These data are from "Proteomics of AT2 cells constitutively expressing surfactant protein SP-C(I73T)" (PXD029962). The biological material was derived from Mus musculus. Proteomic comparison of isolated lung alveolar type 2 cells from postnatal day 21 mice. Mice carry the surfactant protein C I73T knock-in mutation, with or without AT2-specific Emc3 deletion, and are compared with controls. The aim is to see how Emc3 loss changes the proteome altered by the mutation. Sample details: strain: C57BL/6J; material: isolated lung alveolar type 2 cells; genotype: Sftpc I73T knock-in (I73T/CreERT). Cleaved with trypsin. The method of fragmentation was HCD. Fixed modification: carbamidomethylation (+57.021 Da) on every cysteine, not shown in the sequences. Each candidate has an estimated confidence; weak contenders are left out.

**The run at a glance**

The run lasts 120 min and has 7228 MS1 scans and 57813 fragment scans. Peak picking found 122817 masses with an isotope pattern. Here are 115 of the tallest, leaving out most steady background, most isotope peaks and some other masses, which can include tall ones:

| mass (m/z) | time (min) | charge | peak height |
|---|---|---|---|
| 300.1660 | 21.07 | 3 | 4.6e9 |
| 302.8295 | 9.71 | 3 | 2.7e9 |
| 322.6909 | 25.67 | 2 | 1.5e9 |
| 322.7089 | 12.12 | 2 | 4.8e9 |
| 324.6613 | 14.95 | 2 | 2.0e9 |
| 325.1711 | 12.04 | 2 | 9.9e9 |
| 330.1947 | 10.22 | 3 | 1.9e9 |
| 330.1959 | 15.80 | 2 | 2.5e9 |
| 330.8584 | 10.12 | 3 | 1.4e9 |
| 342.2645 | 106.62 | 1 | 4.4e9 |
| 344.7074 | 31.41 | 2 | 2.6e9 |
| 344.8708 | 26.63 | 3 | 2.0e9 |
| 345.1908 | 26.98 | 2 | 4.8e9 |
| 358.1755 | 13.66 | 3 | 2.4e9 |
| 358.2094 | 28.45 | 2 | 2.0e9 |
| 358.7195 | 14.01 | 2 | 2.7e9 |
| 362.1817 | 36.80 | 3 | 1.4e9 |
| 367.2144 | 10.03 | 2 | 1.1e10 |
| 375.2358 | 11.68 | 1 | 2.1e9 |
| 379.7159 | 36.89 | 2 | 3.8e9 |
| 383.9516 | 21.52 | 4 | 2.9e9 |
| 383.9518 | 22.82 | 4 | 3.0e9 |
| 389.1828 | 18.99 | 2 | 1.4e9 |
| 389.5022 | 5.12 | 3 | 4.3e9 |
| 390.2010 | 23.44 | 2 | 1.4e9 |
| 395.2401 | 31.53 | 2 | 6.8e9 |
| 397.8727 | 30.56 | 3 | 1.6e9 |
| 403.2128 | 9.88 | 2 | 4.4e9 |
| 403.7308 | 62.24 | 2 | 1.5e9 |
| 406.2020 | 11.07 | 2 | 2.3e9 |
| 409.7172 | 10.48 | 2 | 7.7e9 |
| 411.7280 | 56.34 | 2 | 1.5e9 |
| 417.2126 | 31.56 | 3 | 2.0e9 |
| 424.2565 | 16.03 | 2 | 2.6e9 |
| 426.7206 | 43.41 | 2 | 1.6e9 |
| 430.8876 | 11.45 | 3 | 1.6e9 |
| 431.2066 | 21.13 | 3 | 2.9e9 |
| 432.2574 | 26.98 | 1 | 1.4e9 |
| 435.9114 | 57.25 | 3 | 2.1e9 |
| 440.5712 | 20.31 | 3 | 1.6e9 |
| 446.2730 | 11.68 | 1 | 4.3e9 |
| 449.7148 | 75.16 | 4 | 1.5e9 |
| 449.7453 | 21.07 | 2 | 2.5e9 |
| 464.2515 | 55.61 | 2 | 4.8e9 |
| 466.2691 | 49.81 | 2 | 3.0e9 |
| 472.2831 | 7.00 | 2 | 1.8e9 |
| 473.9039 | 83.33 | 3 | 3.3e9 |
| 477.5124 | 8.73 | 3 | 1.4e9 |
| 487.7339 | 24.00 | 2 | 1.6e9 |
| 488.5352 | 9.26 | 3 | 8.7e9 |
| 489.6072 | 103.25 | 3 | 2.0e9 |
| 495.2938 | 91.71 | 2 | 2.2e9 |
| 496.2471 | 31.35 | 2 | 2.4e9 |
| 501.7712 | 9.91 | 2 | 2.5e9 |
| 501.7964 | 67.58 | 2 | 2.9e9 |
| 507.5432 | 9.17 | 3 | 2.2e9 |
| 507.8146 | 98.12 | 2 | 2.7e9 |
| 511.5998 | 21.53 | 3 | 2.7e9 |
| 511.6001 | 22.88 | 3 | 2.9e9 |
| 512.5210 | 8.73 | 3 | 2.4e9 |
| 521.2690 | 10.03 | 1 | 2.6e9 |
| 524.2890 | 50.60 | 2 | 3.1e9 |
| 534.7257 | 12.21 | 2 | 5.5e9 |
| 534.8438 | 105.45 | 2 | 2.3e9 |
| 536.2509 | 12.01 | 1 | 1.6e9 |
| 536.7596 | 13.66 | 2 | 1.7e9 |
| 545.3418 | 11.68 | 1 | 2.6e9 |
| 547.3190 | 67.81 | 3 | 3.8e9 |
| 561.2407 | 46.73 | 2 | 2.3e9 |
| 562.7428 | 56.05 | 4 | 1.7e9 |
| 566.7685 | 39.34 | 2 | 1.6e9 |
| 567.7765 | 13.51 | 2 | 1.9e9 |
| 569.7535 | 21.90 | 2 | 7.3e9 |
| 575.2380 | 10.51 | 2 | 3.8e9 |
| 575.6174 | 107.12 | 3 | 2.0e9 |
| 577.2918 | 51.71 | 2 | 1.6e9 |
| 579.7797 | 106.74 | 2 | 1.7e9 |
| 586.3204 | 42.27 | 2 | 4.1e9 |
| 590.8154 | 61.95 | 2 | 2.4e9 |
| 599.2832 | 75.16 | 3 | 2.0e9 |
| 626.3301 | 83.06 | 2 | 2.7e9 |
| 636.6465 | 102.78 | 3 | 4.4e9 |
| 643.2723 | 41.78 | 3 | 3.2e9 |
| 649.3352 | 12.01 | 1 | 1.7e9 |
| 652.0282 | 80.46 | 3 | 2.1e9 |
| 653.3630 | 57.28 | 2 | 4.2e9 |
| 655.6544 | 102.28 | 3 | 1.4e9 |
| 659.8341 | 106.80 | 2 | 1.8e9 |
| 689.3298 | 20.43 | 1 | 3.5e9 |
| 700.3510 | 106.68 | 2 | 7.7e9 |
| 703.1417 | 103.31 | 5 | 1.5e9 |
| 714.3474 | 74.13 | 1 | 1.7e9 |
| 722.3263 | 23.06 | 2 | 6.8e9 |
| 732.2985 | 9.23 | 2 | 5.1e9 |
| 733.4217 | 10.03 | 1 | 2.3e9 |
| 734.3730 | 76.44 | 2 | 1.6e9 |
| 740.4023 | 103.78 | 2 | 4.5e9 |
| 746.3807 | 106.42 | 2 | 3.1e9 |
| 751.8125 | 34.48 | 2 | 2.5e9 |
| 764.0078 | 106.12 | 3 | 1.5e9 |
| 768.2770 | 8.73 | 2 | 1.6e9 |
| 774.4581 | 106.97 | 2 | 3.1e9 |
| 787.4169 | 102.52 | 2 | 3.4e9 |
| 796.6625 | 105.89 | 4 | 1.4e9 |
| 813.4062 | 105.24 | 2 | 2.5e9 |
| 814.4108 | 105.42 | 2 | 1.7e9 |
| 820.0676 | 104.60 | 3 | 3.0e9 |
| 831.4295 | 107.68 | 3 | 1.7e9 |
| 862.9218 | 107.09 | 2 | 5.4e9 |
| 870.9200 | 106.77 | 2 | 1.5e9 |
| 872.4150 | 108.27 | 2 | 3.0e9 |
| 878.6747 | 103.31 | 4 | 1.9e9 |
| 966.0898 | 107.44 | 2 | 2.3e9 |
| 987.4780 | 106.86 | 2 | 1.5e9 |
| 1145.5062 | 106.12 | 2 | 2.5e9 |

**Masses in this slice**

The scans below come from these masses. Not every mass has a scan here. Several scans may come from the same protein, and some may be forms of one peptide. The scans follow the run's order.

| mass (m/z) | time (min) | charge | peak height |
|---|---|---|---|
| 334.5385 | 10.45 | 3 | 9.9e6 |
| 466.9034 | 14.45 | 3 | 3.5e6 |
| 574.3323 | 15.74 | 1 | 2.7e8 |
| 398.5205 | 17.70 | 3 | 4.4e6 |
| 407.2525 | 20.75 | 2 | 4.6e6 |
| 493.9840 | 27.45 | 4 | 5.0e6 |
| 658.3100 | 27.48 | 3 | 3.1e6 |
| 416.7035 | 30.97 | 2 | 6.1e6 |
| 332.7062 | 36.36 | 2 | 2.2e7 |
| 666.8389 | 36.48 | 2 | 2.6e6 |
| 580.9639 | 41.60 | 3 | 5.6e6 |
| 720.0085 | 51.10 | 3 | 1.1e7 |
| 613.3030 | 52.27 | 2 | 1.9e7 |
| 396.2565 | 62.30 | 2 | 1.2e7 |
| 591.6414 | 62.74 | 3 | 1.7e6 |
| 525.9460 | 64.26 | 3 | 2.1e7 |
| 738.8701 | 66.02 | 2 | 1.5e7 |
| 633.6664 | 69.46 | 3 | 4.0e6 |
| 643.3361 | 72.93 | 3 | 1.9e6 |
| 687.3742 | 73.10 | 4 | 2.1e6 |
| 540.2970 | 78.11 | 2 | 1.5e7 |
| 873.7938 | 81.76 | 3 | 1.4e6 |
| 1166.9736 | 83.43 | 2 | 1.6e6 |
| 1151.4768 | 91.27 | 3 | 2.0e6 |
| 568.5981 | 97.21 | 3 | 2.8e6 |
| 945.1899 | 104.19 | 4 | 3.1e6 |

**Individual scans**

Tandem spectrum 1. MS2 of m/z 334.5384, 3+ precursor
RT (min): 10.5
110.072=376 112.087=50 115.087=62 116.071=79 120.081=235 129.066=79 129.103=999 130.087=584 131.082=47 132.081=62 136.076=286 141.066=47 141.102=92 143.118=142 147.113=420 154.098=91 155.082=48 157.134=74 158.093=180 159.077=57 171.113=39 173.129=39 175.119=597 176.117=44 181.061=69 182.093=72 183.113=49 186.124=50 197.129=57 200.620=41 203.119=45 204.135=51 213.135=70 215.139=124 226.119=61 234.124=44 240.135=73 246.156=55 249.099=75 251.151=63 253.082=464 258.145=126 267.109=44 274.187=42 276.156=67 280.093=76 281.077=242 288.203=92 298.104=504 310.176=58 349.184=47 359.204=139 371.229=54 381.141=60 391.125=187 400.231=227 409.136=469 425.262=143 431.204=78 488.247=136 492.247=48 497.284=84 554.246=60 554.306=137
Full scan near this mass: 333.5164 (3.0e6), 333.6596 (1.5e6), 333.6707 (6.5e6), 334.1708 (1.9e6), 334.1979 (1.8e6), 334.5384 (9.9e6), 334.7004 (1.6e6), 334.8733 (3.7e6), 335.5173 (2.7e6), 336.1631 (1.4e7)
Proposed peptides:
- KLQDKIEK, 85%
- anything else, 15%
From: Protein kinase C and casein kinase substrate in neurons protein 2 (Pacsin2, Q9WVE8)
Matched peaks: 129.103 [y1-H2O], 130.087 [y1-NH3], 147.113 [y1], 258.145 [y2-H2O], 276.156 [y2], 371.229 [y3-H2O]

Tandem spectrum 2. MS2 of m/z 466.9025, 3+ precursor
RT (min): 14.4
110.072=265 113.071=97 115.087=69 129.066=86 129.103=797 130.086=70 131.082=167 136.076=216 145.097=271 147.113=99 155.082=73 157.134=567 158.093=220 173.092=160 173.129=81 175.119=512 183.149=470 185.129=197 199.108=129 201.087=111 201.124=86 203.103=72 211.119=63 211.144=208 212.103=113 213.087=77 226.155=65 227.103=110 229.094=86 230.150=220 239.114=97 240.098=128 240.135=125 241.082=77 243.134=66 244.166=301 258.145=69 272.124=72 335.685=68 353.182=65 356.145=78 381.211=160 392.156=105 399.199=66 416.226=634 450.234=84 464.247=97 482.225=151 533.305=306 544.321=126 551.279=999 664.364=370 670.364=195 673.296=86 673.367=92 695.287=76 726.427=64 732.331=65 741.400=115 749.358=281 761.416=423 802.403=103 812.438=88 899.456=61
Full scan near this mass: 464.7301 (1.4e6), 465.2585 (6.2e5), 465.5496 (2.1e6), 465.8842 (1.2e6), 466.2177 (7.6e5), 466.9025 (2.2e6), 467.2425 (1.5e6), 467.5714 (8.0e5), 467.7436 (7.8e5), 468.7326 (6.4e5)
Proposed peptides:
- QELEPEEKPGSR, 99%
From: A-kinase anchor protein 9 (Akap9, Q70FJ1)
Matched peaks: 158.093 [y1-NH3], 175.119 [y1], 240.098 [b2-H2O], 241.082 [b2-NH3], 353.182 [b3-H2O], 399.199 [y4-NH3], 416.226 [y4], 450.234 [y8++], 482.225 [b4-H2O], 544.321 [y5], 673.367 [y6], 802.403 [y7], 899.456 [y8]
Likely co-fragmented peptide: TAPLSTTSR, charge 2, m/z 467.26; its peaks: 173.092 [b2], 464.247 [y4], 551.279 [y5], 664.364 [y6], 761.416 [y7]

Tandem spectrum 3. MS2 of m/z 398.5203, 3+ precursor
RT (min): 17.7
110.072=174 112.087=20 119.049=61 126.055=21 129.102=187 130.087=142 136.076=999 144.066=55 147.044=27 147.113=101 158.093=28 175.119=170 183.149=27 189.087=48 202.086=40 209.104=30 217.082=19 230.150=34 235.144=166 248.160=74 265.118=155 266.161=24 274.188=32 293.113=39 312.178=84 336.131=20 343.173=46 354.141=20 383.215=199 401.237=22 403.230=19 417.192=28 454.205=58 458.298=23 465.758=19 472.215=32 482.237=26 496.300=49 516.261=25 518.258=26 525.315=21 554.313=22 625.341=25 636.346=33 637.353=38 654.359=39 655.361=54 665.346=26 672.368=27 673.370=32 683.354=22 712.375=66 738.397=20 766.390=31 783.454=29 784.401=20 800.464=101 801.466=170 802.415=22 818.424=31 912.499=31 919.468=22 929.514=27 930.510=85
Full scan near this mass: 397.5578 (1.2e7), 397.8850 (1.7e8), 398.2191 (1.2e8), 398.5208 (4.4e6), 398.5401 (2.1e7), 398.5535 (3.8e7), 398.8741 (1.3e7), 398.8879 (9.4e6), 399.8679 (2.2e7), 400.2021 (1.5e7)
Proposed peptides:
- MREVCDEVR, 90%
From: Serine hydroxymethyltransferase, mitochondrial (Shmt2, Q9CZN7)
Matched peaks: 112.087 [imm(R-NH3)], 158.093 [y1-NH3], 175.119 [y1], 274.188 [y2], 403.230 [y3], 417.192 [b3], 516.261 [b4], 518.258 [y4]
Likely co-fragmented peptide: DTHKSEIAHR, charge 3, m/z 398.54; its peaks: 217.082 [b2], 312.178 [y2], 354.141 [b3], 383.215 [y3], 482.237 [b4], 496.300 [y4], 625.341 [y5], 712.375 [y6]

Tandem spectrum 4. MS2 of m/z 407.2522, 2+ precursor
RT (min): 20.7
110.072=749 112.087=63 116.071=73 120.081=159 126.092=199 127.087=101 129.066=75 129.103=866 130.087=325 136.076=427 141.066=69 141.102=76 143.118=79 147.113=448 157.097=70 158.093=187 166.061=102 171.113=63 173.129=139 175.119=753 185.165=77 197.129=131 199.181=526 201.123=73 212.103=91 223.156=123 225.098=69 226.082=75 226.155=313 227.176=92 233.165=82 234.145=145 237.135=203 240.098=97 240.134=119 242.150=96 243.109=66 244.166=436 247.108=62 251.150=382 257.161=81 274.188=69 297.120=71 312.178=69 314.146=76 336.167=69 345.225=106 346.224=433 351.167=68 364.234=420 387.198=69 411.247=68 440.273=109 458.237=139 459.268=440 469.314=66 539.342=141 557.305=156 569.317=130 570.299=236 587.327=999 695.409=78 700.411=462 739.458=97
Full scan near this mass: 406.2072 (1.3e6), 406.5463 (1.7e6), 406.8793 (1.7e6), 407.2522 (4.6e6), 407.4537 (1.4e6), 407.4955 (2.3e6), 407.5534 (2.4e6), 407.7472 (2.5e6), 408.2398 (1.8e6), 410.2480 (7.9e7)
Proposed peptides:
- ILQNAVR, 95%
From: Cleavage and polyadenylation specificity factor subunit 1 (Cpsf1, Q9EPU4)
Matched peaks: 112.087 [imm(R-NH3)], 158.093 [y1-NH3], 175.119 [y1], 199.181 [a2], 227.176 [b2], 257.161 [y2-NH3], 274.188 [y2], 314.146 [internal QNA], 345.225 [y3], 459.268 [y4], 570.299 [y5-NH3], 587.327 [y5], 700.411 [y6]

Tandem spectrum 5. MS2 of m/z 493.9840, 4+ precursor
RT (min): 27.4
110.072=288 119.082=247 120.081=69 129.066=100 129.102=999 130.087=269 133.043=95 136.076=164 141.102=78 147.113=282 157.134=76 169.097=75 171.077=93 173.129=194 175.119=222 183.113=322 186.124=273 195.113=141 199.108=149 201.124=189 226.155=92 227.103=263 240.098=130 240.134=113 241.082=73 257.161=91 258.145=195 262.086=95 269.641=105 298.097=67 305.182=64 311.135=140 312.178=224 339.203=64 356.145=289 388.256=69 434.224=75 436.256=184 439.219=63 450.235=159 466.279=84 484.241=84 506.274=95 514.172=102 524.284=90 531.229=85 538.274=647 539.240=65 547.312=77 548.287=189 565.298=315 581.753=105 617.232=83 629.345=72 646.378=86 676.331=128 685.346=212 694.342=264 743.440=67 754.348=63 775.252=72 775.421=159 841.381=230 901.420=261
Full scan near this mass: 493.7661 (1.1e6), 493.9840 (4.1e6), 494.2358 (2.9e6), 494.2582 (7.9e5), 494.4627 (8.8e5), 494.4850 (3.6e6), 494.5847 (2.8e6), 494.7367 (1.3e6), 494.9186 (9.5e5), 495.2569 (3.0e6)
Proposed peptides:
- EVKPEEVTCSEHCLQK, 90%
From: Mitochondrial import inner membrane translocase subunit Tim9 (Timm9, Q9WV98)
Matched peaks: 110.072 [imm(H)], 129.102 [y1-H2O], 130.087 [y1-NH3], 133.043 [imm(C(cam))], 147.113 [y1], 201.124 [a2], 257.161 [y2-H2O], 258.145 [y2-NH3], 339.203 [b3-H2O], 356.145 [internal PEE], 388.256 [y3], 436.256 [b4-H2O], 484.241 [internal KPEE], 514.172 [internal CSEH], 531.229 [y8++], 539.240 [internal HCLQ], 548.287 [y4], 565.298 [b5-H2O], 581.753 [y9++], 685.346 [y5], 694.342 [b6-H2O], 901.420 [y7]
Likely co-fragmented peptide: NVEVIESAK, charge 2, m/z 494.77; its peaks: 305.182 [y3], 434.224 [y4], 547.312 [y5], 646.378 [y6], 775.421 [y7]

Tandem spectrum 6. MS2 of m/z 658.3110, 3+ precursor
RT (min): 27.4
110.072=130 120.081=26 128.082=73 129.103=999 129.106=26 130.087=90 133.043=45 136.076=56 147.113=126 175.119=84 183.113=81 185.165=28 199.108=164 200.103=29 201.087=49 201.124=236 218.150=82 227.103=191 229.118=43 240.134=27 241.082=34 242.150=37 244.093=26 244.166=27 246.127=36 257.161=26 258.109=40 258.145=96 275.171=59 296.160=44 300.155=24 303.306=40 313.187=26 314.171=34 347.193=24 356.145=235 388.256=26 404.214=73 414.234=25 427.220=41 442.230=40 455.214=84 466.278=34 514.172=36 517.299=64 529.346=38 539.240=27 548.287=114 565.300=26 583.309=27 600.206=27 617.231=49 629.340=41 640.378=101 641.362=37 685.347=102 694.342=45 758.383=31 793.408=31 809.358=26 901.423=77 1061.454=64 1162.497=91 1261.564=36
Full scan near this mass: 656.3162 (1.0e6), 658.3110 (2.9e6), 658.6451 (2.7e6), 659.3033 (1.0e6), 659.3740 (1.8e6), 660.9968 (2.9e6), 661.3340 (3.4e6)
Same neutral mass as scan 5, at another charge and at about the same time. Shared peaks include scan 5's y1, y3, y4, y5 and y7.
Proposed peptides:
- EVKPEEVTCSEHCLQK, 99%
From: Mitochondrial import inner membrane translocase subunit Tim9 (Timm9, Q9WV98)
Matched peaks: 110.072 [imm(H)], 129.103 [y1-H2O], 130.087 [y1-NH3], 133.043 [imm(C(cam))], 147.113 [y1], 201.124 [a2], 229.118 [b2], 257.161 [y2-H2O], 258.145 [y2-NH3], 275.171 [y2], 356.145 [internal PEE], 388.256 [y3], 455.214 [internal PEEV], 514.172 [internal CSEH], 539.240 [internal HCLQ], 548.287 [y4], 565.300 [b5-H2O], 583.309 [b5], 685.347 [y5], 694.342 [b6-H2O], 793.408 [b7-H2O], 901.423 [y7], 1061.454 [y8], 1162.497 [y9], 1261.564 [y10]

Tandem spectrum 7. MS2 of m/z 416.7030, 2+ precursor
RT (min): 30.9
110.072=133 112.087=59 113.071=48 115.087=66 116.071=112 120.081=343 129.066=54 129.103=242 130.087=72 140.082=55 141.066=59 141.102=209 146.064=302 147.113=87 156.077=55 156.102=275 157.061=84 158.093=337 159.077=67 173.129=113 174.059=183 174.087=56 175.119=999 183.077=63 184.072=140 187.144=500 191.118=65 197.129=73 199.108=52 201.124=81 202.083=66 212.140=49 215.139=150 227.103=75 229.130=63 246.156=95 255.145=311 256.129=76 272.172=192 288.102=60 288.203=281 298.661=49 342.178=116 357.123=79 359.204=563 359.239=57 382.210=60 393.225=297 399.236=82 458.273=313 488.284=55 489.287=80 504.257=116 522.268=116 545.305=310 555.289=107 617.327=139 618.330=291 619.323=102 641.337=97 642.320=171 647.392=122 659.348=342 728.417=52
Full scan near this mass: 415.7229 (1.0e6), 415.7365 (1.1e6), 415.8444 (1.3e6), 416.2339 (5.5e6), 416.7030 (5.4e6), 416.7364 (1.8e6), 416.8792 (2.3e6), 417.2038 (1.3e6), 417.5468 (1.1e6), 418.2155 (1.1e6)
Proposed peptides:
- (ac)-MNSVSPR, 99%
From: 3-alpha-hydroxysteroid dehydrogenase type 1 (Akr1c14, Q91WT7)
Matched peaks: 112.087 [imm(R-NH3)], 146.064 [a1], 158.093 [y1-NH3], 174.059 [b1], 174.087 [internal NS-CO], 175.119 [y1], 184.072 [internal NS-H2O], 202.083 [internal NS], 255.145 [y2-NH3], 272.172 [y2], 288.102 [b2], 342.178 [y3-NH3], 357.123 [b3-H2O], 359.204 [y3], 458.273 [y4], 545.305 [y5], 641.337 [y6-H2O], 642.320 [y6-NH3], 659.348 [y6]

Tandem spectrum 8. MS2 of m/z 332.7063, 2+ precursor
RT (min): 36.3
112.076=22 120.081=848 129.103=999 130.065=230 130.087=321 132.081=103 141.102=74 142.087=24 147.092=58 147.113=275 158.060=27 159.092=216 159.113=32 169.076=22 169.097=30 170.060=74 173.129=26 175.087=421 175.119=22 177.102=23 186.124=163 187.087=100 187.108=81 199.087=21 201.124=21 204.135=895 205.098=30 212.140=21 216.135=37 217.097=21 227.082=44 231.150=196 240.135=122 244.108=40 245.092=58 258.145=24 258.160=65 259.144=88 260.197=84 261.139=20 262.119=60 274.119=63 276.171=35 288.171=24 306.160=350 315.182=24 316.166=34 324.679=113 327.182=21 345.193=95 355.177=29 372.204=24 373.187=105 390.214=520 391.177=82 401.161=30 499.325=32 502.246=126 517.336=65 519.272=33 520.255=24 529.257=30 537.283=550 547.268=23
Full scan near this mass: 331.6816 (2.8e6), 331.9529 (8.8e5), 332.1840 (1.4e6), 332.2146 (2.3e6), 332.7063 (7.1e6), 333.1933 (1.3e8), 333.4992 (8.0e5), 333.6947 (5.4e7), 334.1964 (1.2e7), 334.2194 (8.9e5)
Proposed peptides: not identified

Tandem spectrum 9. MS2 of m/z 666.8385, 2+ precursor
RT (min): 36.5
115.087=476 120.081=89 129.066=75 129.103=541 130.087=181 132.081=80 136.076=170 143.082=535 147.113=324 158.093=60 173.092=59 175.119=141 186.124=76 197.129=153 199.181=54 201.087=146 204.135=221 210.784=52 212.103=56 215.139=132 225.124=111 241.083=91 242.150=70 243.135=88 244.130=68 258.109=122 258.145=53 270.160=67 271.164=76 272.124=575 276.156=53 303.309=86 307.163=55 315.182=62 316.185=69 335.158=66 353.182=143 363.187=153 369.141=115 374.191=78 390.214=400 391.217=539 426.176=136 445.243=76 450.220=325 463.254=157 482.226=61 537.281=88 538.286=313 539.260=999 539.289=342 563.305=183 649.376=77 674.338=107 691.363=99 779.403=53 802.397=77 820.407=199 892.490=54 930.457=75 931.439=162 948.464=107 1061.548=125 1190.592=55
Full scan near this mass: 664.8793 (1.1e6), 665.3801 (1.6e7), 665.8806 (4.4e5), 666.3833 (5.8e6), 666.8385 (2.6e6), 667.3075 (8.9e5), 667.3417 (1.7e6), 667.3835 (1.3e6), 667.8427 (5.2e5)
Proposed peptides:
- AAELQEQLSSEK, 99%
From: A-kinase anchor protein 9 (Akap9, Q70FJ1)
Matched peaks: 115.087 [a2], 129.103 [y1-H2O], 130.087 [y1-NH3], 143.082 [b2], 147.113 [y1], 244.130 [a3], 258.145 [y2-H2O], 272.124 [b3], 276.156 [y2], 363.187 [y3], 450.220 [y4], 563.305 [y5], 674.338 [y6-NH3], 691.363 [y6], 802.397 [y7-H2O], 820.407 [y7], 930.457 [y8-H2O], 931.439 [y8-NH3], 948.464 [y8], 1061.548 [y9], 1190.592 [y10]

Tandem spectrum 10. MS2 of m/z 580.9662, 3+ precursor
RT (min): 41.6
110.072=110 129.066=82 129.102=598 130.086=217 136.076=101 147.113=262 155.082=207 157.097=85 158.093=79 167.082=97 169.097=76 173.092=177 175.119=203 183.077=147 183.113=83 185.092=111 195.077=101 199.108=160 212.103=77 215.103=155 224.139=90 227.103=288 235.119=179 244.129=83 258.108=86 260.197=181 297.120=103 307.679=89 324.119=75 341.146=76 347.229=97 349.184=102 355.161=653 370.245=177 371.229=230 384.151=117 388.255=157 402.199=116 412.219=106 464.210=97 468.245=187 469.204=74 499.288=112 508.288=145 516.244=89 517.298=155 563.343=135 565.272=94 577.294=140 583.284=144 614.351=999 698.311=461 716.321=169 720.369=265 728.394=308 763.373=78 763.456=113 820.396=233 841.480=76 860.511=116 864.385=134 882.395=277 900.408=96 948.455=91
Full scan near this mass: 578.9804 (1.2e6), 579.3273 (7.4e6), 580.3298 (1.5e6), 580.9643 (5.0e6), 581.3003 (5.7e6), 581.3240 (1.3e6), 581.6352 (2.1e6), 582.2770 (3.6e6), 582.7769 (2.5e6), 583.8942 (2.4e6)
Proposed peptides:
- EANSKADPSLNPEQLK, 99%
From: Protein kinase C and casein kinase substrate in neurons protein 2 (Pacsin2, Q9WVE8)
Matched peaks: 129.102 [y1-H2O], 130.086 [y1-NH3], 147.113 [y1], 157.097 [internal PS-CO], 167.082 [internal PS-H2O], 173.092 [a2], 183.077 [b2-H2O], 185.092 [internal PS], 199.108 [internal PE-CO], 212.103 [internal NP], 227.103 [internal PE], 258.108 [internal EQ], 260.197 [y2], 297.120 [b3-H2O], 307.679 [y5++], 341.146 [internal NPE], 355.161 [internal PEQ], 370.245 [y3-H2O], 371.229 [y3-NH3], 384.151 [b4-H2O], 388.255 [y3], 402.199 [internal SKAD], 412.219 [internal KADP], 468.245 [internal PEQL], 469.204 [internal NPEQ], 499.288 [y4-H2O], 517.298 [y4], 583.284 [b6-H2O], 614.351 [y5], 698.311 [b7-H2O], 716.321 [b7], 728.394 [y6], 841.480 [y7], 882.395 [b9-H2O], 900.408 [b9]

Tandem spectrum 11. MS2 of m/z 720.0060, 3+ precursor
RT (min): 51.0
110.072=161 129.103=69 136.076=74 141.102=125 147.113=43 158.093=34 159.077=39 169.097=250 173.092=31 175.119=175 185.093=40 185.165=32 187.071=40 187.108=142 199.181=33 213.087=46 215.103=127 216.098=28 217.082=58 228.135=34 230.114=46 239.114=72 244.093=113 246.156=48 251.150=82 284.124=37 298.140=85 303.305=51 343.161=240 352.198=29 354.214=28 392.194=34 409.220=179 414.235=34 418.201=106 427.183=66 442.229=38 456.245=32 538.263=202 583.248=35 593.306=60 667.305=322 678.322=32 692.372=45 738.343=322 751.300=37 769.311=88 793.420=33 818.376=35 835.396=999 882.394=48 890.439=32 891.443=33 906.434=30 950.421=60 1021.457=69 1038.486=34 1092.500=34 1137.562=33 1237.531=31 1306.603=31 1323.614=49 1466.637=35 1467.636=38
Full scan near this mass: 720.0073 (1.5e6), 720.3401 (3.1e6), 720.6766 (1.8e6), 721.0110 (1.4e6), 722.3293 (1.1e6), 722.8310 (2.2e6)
Proposed peptides:
- VDQVLHTQTDADPAEEYAR, 99%
From: Thimet oligopeptidase (Thop1, Q8C1A5)
Matched peaks: 110.072 [imm(H)], 136.076 [imm(Y)], 141.102 [internal PA-CO], 158.093 [y1-NH3], 159.077 [internal DA-CO], 169.097 [internal PA], 175.119 [y1], 185.093 [internal DP-CO], 187.071 [internal DA], 187.108 [a2], 213.087 [internal DP], 215.103 [b2], 216.098 [internal DQ-CO], 217.082 [internal TD], 228.135 [internal QV], 230.114 [internal TQ], 239.114 [internal HT], 244.093 [internal DQ], 246.156 [y2], 251.150 [internal LH], 284.124 [internal ADP], 298.140 [internal PAE], 343.161 [b3], 352.198 [internal LHT], 392.194 [y3-NH3], 409.220 [y3], 414.235 [a4], 418.201 [y7++], 427.183 [internal PAEE], 442.229 [b4], 456.245 [internal DQVL], 538.263 [y4], 667.305 [y5], 692.372 [b6], 738.343 [y6], 793.420 [b7], 835.396 [y7], 950.421 [y8], 1021.457 [y9], 1137.562 [b10], 1237.531 [y11], 1323.614 [b12], 1466.637 [y13], 1467.636 [y13 isotope]

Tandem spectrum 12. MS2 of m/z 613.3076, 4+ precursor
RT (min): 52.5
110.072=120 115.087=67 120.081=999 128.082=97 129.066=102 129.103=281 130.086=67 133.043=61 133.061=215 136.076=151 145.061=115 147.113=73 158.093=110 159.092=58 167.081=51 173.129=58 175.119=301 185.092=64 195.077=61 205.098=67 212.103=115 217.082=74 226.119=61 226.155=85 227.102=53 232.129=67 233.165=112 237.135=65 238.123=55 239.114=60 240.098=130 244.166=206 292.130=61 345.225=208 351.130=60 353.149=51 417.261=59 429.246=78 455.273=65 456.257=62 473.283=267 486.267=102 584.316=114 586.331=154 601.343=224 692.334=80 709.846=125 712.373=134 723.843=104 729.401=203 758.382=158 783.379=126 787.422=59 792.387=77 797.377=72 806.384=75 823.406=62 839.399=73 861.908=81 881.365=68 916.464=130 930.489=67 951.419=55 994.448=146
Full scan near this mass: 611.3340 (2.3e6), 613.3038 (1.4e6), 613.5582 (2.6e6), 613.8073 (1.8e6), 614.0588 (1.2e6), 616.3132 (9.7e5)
Proposed peptides:
- FLRPEDSTRPSCFQQQQGLR, 90%
From: Phosphoribosylformylglycinamidine synthase (Pfas, Q5SUR0)
Matched peaks: 120.081 [imm(F)], 133.043 [imm(C(cam))], 158.093 [y1-NH3], 167.081 [internal PS-H2O], 175.119 [y1], 185.092 [internal PS], 227.102 [internal PE], 233.165 [a2], 345.225 [y3], 417.261 [b3], 455.273 [y4-H2O], 456.257 [y4-NH3], 473.283 [y4], 584.316 [y5-NH3], 601.343 [y5], 712.373 [y6-NH3], 723.843 [b12++], 729.401 [y6], 758.382 [b6], 797.377 [b13++]

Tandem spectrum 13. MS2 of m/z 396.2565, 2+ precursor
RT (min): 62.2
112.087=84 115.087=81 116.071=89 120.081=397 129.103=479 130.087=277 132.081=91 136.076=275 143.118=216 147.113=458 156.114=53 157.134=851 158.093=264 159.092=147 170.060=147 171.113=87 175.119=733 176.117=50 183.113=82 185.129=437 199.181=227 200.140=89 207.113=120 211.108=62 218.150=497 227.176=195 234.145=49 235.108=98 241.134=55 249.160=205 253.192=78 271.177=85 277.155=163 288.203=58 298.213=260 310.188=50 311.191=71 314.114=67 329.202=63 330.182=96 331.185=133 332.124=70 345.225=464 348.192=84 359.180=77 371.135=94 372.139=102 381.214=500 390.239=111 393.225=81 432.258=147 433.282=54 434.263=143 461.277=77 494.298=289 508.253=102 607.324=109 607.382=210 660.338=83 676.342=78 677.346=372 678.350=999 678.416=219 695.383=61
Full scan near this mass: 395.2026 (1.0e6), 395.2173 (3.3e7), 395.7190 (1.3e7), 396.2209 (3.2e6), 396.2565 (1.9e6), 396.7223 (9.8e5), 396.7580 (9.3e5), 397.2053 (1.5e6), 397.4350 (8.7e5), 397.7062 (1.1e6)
Proposed peptides:
- LAILYAK, 99%
From: Hsc70-interacting protein (St13, Q99L47)
Matched peaks: 129.103 [y1-H2O], 130.087 [y1-NH3], 136.076 [imm(Y)], 147.113 [y1], 157.134 [a2], 185.129 [b2], 200.140 [y2-H2O], 218.150 [y2], 298.213 [b3], 348.192 [internal LYA], 381.214 [y3], 390.239 [internal ILY], 461.277 [internal AILY], 494.298 [y4], 607.382 [y5], 678.416 [y6]

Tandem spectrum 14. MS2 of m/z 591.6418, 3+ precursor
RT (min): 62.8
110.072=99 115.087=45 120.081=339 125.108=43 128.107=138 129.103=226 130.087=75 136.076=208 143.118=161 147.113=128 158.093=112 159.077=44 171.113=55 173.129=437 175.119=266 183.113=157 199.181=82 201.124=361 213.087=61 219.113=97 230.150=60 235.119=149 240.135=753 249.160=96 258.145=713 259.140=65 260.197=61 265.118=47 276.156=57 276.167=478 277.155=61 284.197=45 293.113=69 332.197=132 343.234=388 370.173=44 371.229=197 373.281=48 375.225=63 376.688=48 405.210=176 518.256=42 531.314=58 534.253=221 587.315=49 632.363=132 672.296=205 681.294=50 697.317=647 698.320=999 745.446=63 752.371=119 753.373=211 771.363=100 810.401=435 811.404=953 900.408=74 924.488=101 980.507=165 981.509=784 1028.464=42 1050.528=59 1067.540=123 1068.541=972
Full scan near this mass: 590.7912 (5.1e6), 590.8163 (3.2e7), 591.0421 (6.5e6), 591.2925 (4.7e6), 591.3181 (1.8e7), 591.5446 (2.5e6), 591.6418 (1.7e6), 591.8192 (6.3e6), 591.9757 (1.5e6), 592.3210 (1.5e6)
Proposed peptides:
- QREEEVEQLTGVVEK, 90%
From: A-kinase anchor protein 9 (Akap9, Q70FJ1)
Matched peaks: 129.103 [y1-H2O], 130.087 [y1-NH3], 147.113 [y1], 258.145 [y2-H2O], 276.156 [y2], 375.225 [y3], 531.314 [y5], 632.363 [y6], 672.296 [b5], 745.446 [y7], 771.363 [b6], 900.408 [b7], 1028.464 [b8]
Likely co-fragmented peptide: ISGLIYEETR, charge 2, m/z 590.82; its peaks: 175.119 [y1], 201.124 [b2], 276.167 [y2], 371.229 [b4], 405.210 [y3], 534.253 [y4], 697.317 [y5], 810.401 [y6], 980.507 [y8], 1067.540 [y9]

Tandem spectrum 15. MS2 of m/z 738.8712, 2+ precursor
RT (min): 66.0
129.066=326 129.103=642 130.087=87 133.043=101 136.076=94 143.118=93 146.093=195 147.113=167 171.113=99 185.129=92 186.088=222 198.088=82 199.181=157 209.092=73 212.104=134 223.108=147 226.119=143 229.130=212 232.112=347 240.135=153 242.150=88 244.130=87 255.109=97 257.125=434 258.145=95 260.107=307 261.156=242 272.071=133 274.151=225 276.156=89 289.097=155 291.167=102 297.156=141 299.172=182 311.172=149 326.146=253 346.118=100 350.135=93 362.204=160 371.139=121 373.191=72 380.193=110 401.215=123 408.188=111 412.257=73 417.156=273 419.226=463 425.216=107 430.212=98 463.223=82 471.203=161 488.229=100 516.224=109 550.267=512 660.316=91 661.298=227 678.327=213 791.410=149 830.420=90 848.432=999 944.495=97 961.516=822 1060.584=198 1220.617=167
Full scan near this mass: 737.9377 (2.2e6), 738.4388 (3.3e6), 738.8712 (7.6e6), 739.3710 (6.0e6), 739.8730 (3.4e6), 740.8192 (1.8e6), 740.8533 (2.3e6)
Proposed peptides:
- AGQCVIGLQMGTNK, 99%
From: Calponin-2 (Cnn2, Q08093)
Matched peaks: 129.066 [b2], 129.103 [y1-H2O], 130.087 [y1-NH3], 133.043 [imm(C(cam))], 143.118 [internal IG-CO], 147.113 [y1], 171.113 [internal IG], 186.088 [internal GQ], 229.130 [a3], 232.112 [internal CV-CO], 242.150 [internal LQ], 244.130 [y2-NH3], 257.125 [b3], 260.107 [internal CV], 261.156 [y2], 289.097 [internal QC], 299.172 [internal GLQ], 346.118 [internal GQC], 362.204 [y3], 373.191 [internal CVI], 401.215 [y4-H2O], 412.257 [internal IGLQ], 417.156 [b4], 419.226 [y4], 430.212 [internal CVIG], 488.229 [a5], 516.224 [b5], 550.267 [y5], 660.316 [y6-H2O], 661.298 [y6-NH3], 678.327 [y6], 791.410 [y7], 830.420 [y8-H2O], 848.432 [y8], 944.495 [y9-NH3], 961.516 [y9], 1060.584 [y10], 1220.617 [y11]

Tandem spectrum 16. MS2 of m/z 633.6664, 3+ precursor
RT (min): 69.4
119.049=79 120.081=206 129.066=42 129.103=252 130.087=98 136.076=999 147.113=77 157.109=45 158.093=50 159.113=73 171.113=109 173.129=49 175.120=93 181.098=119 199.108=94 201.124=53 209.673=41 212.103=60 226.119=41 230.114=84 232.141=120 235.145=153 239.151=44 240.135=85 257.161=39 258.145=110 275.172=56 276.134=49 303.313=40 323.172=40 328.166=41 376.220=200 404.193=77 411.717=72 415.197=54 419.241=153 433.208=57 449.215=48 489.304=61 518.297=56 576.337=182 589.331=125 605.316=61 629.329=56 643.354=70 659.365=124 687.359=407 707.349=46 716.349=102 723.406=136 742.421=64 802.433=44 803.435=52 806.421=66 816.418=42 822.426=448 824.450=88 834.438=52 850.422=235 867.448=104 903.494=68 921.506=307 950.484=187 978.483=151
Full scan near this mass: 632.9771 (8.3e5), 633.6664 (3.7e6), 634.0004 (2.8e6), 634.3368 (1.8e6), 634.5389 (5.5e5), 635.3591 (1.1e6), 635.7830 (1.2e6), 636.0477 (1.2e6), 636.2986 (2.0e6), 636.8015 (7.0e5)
Proposed peptides:
- YVRPGGGYQPTFSLTQK, 99%
From: Glutathione peroxidase 2 (Gpx2, Q9JHC0)
Matched peaks: 120.081 [imm(F)], 129.103 [y1-H2O], 130.087 [y1-NH3], 136.076 [imm(Y)], 147.113 [y1], 171.113 [internal PT-CO], 173.129 [internal SL-CO], 181.098 [internal PT-H2O], 199.108 [internal PT], 201.124 [internal SL], 212.103 [internal PGG], 226.119 [internal QP], 230.114 [internal TQ], 235.145 [a2], 257.161 [y2-H2O], 258.145 [y2-NH3], 275.172 [y2], 376.220 [y3], 419.241 [b3], 433.208 [internal PTFS], 489.304 [y4], 576.337 [y5], 659.365 [a7], 687.359 [b7], 723.406 [y6], 822.426 [a8], 824.450 [y7], 850.422 [b8], 903.494 [y8-H2O], 921.506 [y8], 950.484 [a9], 978.483 [b9]

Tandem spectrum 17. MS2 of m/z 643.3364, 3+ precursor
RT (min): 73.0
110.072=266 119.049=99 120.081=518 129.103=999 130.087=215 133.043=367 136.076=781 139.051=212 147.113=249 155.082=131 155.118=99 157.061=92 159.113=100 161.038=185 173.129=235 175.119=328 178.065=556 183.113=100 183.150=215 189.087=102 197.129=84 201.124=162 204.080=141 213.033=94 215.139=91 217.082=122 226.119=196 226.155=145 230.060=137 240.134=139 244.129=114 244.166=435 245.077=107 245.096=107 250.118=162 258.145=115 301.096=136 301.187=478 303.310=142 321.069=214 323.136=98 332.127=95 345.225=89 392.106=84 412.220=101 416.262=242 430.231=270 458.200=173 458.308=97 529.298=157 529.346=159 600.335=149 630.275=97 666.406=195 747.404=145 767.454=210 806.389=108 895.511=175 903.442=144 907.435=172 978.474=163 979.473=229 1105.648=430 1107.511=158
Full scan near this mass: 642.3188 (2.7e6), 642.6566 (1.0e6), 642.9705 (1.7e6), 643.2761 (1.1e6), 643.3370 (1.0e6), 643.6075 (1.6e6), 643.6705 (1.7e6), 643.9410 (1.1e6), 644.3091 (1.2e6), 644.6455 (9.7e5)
Proposed peptides:
- ISSENYEPLQTHLAAVR, 99%
From: Sperm-associated antigen 17 (Spag17, Q5S003)
Matched peaks: 110.072 [imm(H)], 136.076 [imm(Y)], 173.129 [a2], 175.119 [y1], 183.113 [b2-H2O], 201.124 [b2], 345.225 [y3], 416.262 [y4], 529.346 [y5], 666.406 [y6], 747.404 [y13-H2O++], 767.454 [y7], 895.511 [y8], 1105.648 [y10]
Likely co-fragmented peptide: CCAADDKEACFAVEGPK, charge 3, m/z 643.27; its peaks: 147.113 [y1], 244.166 [y2], 301.187 [y3], 321.069 [b2], 392.106 [b3], 430.231 [y4], 529.298 [y5], 600.335 [y6], 907.435 [y8], 978.474 [y9], 1107.511 [y10]

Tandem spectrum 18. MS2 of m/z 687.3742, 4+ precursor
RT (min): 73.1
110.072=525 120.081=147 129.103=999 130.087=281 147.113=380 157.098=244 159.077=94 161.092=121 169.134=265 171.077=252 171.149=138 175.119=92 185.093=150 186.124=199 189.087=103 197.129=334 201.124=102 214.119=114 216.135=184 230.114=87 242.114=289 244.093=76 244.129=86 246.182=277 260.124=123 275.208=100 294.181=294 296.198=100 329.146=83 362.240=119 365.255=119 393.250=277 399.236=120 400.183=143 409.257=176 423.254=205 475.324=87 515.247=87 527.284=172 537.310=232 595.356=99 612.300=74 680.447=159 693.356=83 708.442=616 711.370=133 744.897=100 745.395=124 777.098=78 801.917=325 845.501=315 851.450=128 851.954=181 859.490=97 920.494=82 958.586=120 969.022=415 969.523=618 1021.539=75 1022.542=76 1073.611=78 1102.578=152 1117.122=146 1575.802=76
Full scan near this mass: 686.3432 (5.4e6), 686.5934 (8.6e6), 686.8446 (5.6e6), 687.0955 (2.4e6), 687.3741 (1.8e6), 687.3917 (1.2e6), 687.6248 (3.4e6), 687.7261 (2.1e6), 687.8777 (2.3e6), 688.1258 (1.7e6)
Proposed peptides:
- TSAASPPVVPSAEQPRPIVEEELSKK, 99%
From: Protein phosphatase inhibitor 2 (Ppp1r2, Q9DCL8)
Matched peaks: 129.103 [y1-H2O], 130.087 [y1-NH3], 147.113 [y1], 161.092 [a2], 171.077 [b2-H2O], 189.087 [b2], 230.114 [internal SAA], 242.114 [b3-H2O], 260.124 [b3], 275.208 [y2], 294.181 [internal PPV], 296.198 [internal PVV], 329.146 [internal AEQ], 362.240 [y3], 393.250 [internal PPVV], 400.183 [b5-H2O], 475.324 [y4], 515.247 [b6], 612.300 [b7], 693.356 [b8-H2O], 711.370 [b8], 777.098 [y21+++], 920.494 [y16++], 969.022 [y17++], 969.523 [y17++ isotope], 1575.802 [b16]

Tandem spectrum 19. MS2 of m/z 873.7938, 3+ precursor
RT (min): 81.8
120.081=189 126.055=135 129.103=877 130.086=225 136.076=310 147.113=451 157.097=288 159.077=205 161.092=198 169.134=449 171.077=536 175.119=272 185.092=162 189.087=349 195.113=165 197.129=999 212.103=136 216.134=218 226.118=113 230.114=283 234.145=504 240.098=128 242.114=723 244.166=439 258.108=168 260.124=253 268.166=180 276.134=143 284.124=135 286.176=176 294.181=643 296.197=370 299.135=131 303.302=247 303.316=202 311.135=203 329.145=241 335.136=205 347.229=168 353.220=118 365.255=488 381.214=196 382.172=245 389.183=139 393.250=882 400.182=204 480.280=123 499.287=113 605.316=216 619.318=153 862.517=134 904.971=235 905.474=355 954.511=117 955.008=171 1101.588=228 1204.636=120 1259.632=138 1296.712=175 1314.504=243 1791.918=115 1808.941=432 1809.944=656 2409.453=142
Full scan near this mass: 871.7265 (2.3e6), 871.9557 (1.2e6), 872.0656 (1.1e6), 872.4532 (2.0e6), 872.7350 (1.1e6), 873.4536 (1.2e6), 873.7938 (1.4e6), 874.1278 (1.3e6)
Proposed peptides:
- TSAASPPVVPSAEQ(deam)PRPIVEEELSK, 35%
- TSAASPPVVPSAEQPRPIVEEELSK via the M+1 peak, 35%
- anything else, 30%
Deamidation and a 13C precursor both add about 1 Da.
From: Protein phosphatase inhibitor 2 (Ppp1r2, Q9DCL8), if the peptide is right
Matched peaks for the first candidate: 129.103 [y1-H2O], 130.086 [y1-NH3], 147.113 [y1], 161.092 [a2], 171.077 [b2-H2O], 189.087 [b2], 212.103 [internal SAA-H2O], 216.134 [y2-H2O], 230.114 [internal SAA], 234.145 [y2], 242.114 [b3-H2O], 260.124 [b3], 294.181 [internal PPV], 296.197 [internal PVV], 347.229 [y3], 381.214 [internal SPPV], 393.250 [internal PPVV], 400.182 [b5-H2O], 480.280 [internal PVVPS], 605.316 [y5], 905.474 [y16++], 955.008 [y17++], 1101.588 [y20++], 1296.712 [y11], 1791.918 [y16-H2O]

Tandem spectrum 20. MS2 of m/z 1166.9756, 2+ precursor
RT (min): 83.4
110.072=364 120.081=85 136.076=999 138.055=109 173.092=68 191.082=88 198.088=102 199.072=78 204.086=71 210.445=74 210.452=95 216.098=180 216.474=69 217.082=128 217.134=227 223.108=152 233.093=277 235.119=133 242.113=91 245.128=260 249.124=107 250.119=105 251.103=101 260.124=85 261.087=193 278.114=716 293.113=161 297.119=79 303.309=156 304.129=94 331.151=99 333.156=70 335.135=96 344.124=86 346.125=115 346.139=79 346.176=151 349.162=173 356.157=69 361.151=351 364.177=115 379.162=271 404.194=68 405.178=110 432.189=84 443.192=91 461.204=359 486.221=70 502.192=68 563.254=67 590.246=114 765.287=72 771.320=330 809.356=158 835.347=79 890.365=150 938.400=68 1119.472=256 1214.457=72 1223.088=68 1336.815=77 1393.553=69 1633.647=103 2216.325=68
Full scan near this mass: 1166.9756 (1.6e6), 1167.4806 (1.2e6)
Proposed peptides:
- YNTASYFDDHPNHPFTDEY, 90%
From: 3-alpha-hydroxysteroid dehydrogenase type 1 (Akr1c14, Q91WT7)
Matched peaks: 110.072 [imm(H)], 120.081 [imm(F)], 136.076 [imm(Y)], 173.092 [internal TA], 198.088 [internal NT-H2O], 199.072 [internal TD-H2O], 216.098 [internal NT], 217.082 [internal TD], 217.134 [internal PF-CO], 223.108 [internal SY-CO], 233.093 [internal SY-H2O], 235.119 [internal HP], 242.113 [internal TAS-H2O], 245.128 [internal PF], 249.124 [internal FT], 250.119 [a2], 251.103 [internal SY], 260.124 [internal TAS], 261.087 [b2-NH3], 278.114 [b2], 293.113 [y2-H2O], 346.125 [internal TDE], 346.176 [internal PFT], 349.162 [internal HPN], 361.151 [b3-H2O], 379.162 [b3], 432.189 [b4-H2O], 461.204 [internal PFTD], 486.221 [internal HPNH], 590.246 [internal PFTDE], 771.320 [y6], 890.365 [y7-H2O], 1119.472 [y9], 1633.647 [y13]

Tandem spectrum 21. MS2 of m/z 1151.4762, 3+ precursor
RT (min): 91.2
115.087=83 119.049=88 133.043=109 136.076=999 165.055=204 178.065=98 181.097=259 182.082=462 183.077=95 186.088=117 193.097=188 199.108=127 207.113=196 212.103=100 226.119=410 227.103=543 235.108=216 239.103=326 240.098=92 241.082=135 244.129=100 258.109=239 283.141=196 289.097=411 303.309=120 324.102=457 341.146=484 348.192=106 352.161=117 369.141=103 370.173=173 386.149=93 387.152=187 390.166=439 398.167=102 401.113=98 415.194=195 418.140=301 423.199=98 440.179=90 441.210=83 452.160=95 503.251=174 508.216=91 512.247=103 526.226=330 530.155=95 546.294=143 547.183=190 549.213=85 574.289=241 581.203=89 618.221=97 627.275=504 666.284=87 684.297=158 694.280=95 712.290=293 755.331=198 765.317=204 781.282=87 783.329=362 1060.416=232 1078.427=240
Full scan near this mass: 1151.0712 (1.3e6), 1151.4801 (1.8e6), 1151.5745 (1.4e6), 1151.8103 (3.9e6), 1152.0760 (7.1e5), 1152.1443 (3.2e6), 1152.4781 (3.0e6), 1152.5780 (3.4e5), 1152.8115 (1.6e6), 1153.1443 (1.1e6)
Proposed peptides:
- YCPQGSAADGAPAGDGQGEAPEYLAYCQEEAGY, 60%
- anything else, 40%
From: Calponin-2 (Cnn2, Q08093), if the peptide is right
Matched peaks: 133.043 [imm(C(cam))], 136.076 [imm(Y)], 182.082 [y1], 226.119 [internal GAP], 239.103 [y2], 258.109 [internal AAD], 283.141 [internal PQG], 324.102 [b2], 341.146 [internal DGAP], 348.192 [internal YLA], 369.141 [internal QEE-H2O], 370.173 [internal PQGS], 386.149 [internal CPQ], 387.152 [internal QEE], 390.166 [internal PEY], 398.167 [internal PAGDG], 418.140 [internal CQE], 441.210 [internal PQGSA], 452.160 [internal YCQ], 503.251 [internal PEYL], 512.247 [internal PQGSAA], 526.226 [internal PAGDGQ], 547.183 [internal CQEE], 549.213 [b4], 574.289 [internal PEYLA], 581.203 [internal YCQE], 1060.416 [b11-H2O], 1078.427 [b11]

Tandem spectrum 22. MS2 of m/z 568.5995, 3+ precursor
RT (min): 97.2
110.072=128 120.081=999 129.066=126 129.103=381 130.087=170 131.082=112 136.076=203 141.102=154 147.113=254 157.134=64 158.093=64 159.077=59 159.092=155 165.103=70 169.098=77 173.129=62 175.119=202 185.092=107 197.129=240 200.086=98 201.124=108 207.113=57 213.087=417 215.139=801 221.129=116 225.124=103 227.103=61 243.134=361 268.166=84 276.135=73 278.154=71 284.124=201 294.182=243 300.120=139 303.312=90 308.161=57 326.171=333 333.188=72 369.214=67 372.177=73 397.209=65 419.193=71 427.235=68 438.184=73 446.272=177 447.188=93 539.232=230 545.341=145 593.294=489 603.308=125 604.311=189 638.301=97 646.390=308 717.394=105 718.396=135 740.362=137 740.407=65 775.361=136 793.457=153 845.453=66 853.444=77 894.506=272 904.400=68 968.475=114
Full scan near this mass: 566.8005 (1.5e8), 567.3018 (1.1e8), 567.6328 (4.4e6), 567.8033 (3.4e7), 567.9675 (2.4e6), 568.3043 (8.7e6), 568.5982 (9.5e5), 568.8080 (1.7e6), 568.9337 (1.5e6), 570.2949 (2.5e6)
Proposed peptides:
- IELEEWEHVTCMK, 99%
From: Cleavage and polyadenylation specificity factor subunit 1 (Cpsf1, Q9EPU4)
Matched peaks: 110.072 [imm(H)], 129.103 [y1-H2O], 130.087 [y1-NH3], 147.113 [y1], 159.092 [imm(W)], 215.139 [a2], 225.124 [b2-H2O], 243.134 [b2], 278.154 [y2], 372.177 [internal ELE], 438.184 [y3], 539.232 [y4], 638.301 [y5], 775.361 [y6], 904.400 [y7]
Likely co-fragmented peptide: EITFTVLASR, charge 2, m/z 568.82; its peaks: 175.119 [y1], 333.188 [y3], 446.272 [y4], 545.341 [y5], 646.390 [y6], 793.457 [y7], 894.506 [y8]

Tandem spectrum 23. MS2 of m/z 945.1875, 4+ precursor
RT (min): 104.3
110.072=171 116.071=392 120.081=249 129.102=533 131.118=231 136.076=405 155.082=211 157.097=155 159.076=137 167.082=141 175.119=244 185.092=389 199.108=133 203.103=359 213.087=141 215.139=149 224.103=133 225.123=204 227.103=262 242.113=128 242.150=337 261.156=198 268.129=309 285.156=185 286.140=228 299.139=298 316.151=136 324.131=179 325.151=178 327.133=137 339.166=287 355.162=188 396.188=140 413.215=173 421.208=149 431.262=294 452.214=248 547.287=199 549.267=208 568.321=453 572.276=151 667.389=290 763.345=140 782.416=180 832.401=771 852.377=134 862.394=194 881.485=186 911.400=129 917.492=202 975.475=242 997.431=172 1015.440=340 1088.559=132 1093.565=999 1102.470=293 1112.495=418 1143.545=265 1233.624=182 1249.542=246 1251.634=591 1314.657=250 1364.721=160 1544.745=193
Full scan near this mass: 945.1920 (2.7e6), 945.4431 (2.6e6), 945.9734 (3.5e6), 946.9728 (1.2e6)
Proposed peptides:
- VGGAKPAGGDFGEVLN(deam)STANATSTMTTEPPPEQMTESP, 20%
- VGGAKPAGGDFGEVLNSTAN(deam)ATSTMTTEPPPEQMTESP, 20%
- VGGAKPAGGDFGEVLNSTANATSTMTTEPPPEQMTESP via the M+1 peak, 15%
- anything else, 45%
Deamidation and a 13C precursor both add about 1 Da.
From: Tumor protein D52 (Tpd52, Q62393), if the peptide is right
Matched peaks for the first candidate: 116.071 [y1], 120.081 [imm(F)], 129.102 [a2], 157.097 [b2], 185.092 [y2-H2O], 203.103 [y2], 268.129 [internal GEV-H2O], 285.156 [b4], 286.140 [internal GEV], 316.151 [internal LN(deam)S], 355.162 [internal PEQ], 421.208 [internal EPPP], 452.214 [internal PPEQ], 549.267 [internal PPPEQ], 572.276 [b13++], 997.431 [y9-H2O], 1015.440 [y9], 1112.495 [y10], 1143.545 [b13]

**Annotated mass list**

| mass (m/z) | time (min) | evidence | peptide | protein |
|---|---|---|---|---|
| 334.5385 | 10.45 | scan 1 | KLQDKIEK | Pacsin2 |
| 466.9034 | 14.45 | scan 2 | QELEPEEKPGSR | Akap9 |
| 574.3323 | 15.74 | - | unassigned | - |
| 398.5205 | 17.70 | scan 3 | MREVCDEVR | Shmt2 |
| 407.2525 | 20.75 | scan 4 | ILQNAVR | Cpsf1 |
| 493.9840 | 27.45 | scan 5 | EVKPEEVTCSEHCLQK | Timm9 |
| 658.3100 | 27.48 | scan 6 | EVKPEEVTCSEHCLQK | Timm9 |
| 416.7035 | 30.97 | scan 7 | (ac)-MNSVSPR | Akr1c14 |
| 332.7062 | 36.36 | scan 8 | unassigned | - |
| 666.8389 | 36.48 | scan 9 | AAELQEQLSSEK | Akap9 |
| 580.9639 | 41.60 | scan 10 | EANSKADPSLNPEQLK | Pacsin2 |
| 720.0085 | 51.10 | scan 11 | VDQVLHTQTDADPAEEYAR | Thop1 |
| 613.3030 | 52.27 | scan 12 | FLRPEDSTRPSCFQQQQGLR | Pfas |
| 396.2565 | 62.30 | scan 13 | LAILYAK | St13 |
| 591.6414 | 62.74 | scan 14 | QREEEVEQLTGVVEK | Akap9 |
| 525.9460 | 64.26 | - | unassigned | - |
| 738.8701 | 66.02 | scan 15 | AGQCVIGLQMGTNK | Cnn2 |
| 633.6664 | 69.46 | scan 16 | YVRPGGGYQPTFSLTQK | Gpx2 |
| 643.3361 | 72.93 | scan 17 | ISSENYEPLQTHLAAVR | Spag17 |
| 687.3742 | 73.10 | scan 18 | TSAASPPVVPSAEQPRPIVEEELSKK | Ppp1r2 |
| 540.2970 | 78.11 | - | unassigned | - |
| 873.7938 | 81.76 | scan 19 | TSAASPPVVPSAEQ(deam)PRPIVEEELSK (only a guess) | Ppp1r2, if the peptide is right |
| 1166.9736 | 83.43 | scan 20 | YNTASYFDDHPNHPFTDEY | Akr1c14 |
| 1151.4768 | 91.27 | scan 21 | YCPQGSAADGAPAGDGQGEAPEYLAYCQEEAGY (uncertain) | Cnn2, if the peptide is right |
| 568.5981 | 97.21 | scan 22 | IELEEWEHVTCMK | Cpsf1 |
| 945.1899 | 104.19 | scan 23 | VGGAKPAGGDFGEVLN(deam)STANATSTMTTEPPPEQMTESP (only a guess) | Tpd52, if the peptide is right |

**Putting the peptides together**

- Scans 1 and 10: 2 peptides of Protein kinase C and casein kinase substrate in neurons protein 2 (Pacsin2, Q9WVE8). These scans cover residues 173-196 of its 486 residues.
- Scans 2, 9 and 14: 3 peptides of A-kinase anchor protein 9 (Akap9, Q70FJ1). These scans cover residues 2304-2318, 3038-3049 and 3337-3348 of its 3797 residues.
- Scans 4 and 22: 2 peptides of Cleavage and polyadenylation specificity factor subunit 1 (Cpsf1, Q9EPU4). These scans cover residues 1090-1102 and 1388-1394 of its 1441 residues.
- Scans 7 and 20: 2 peptides of 3-alpha-hydroxysteroid dehydrogenase type 1 (Akr1c14, Q91WT7). These scans cover residues 1-7 and 305-323 of its 323 residues.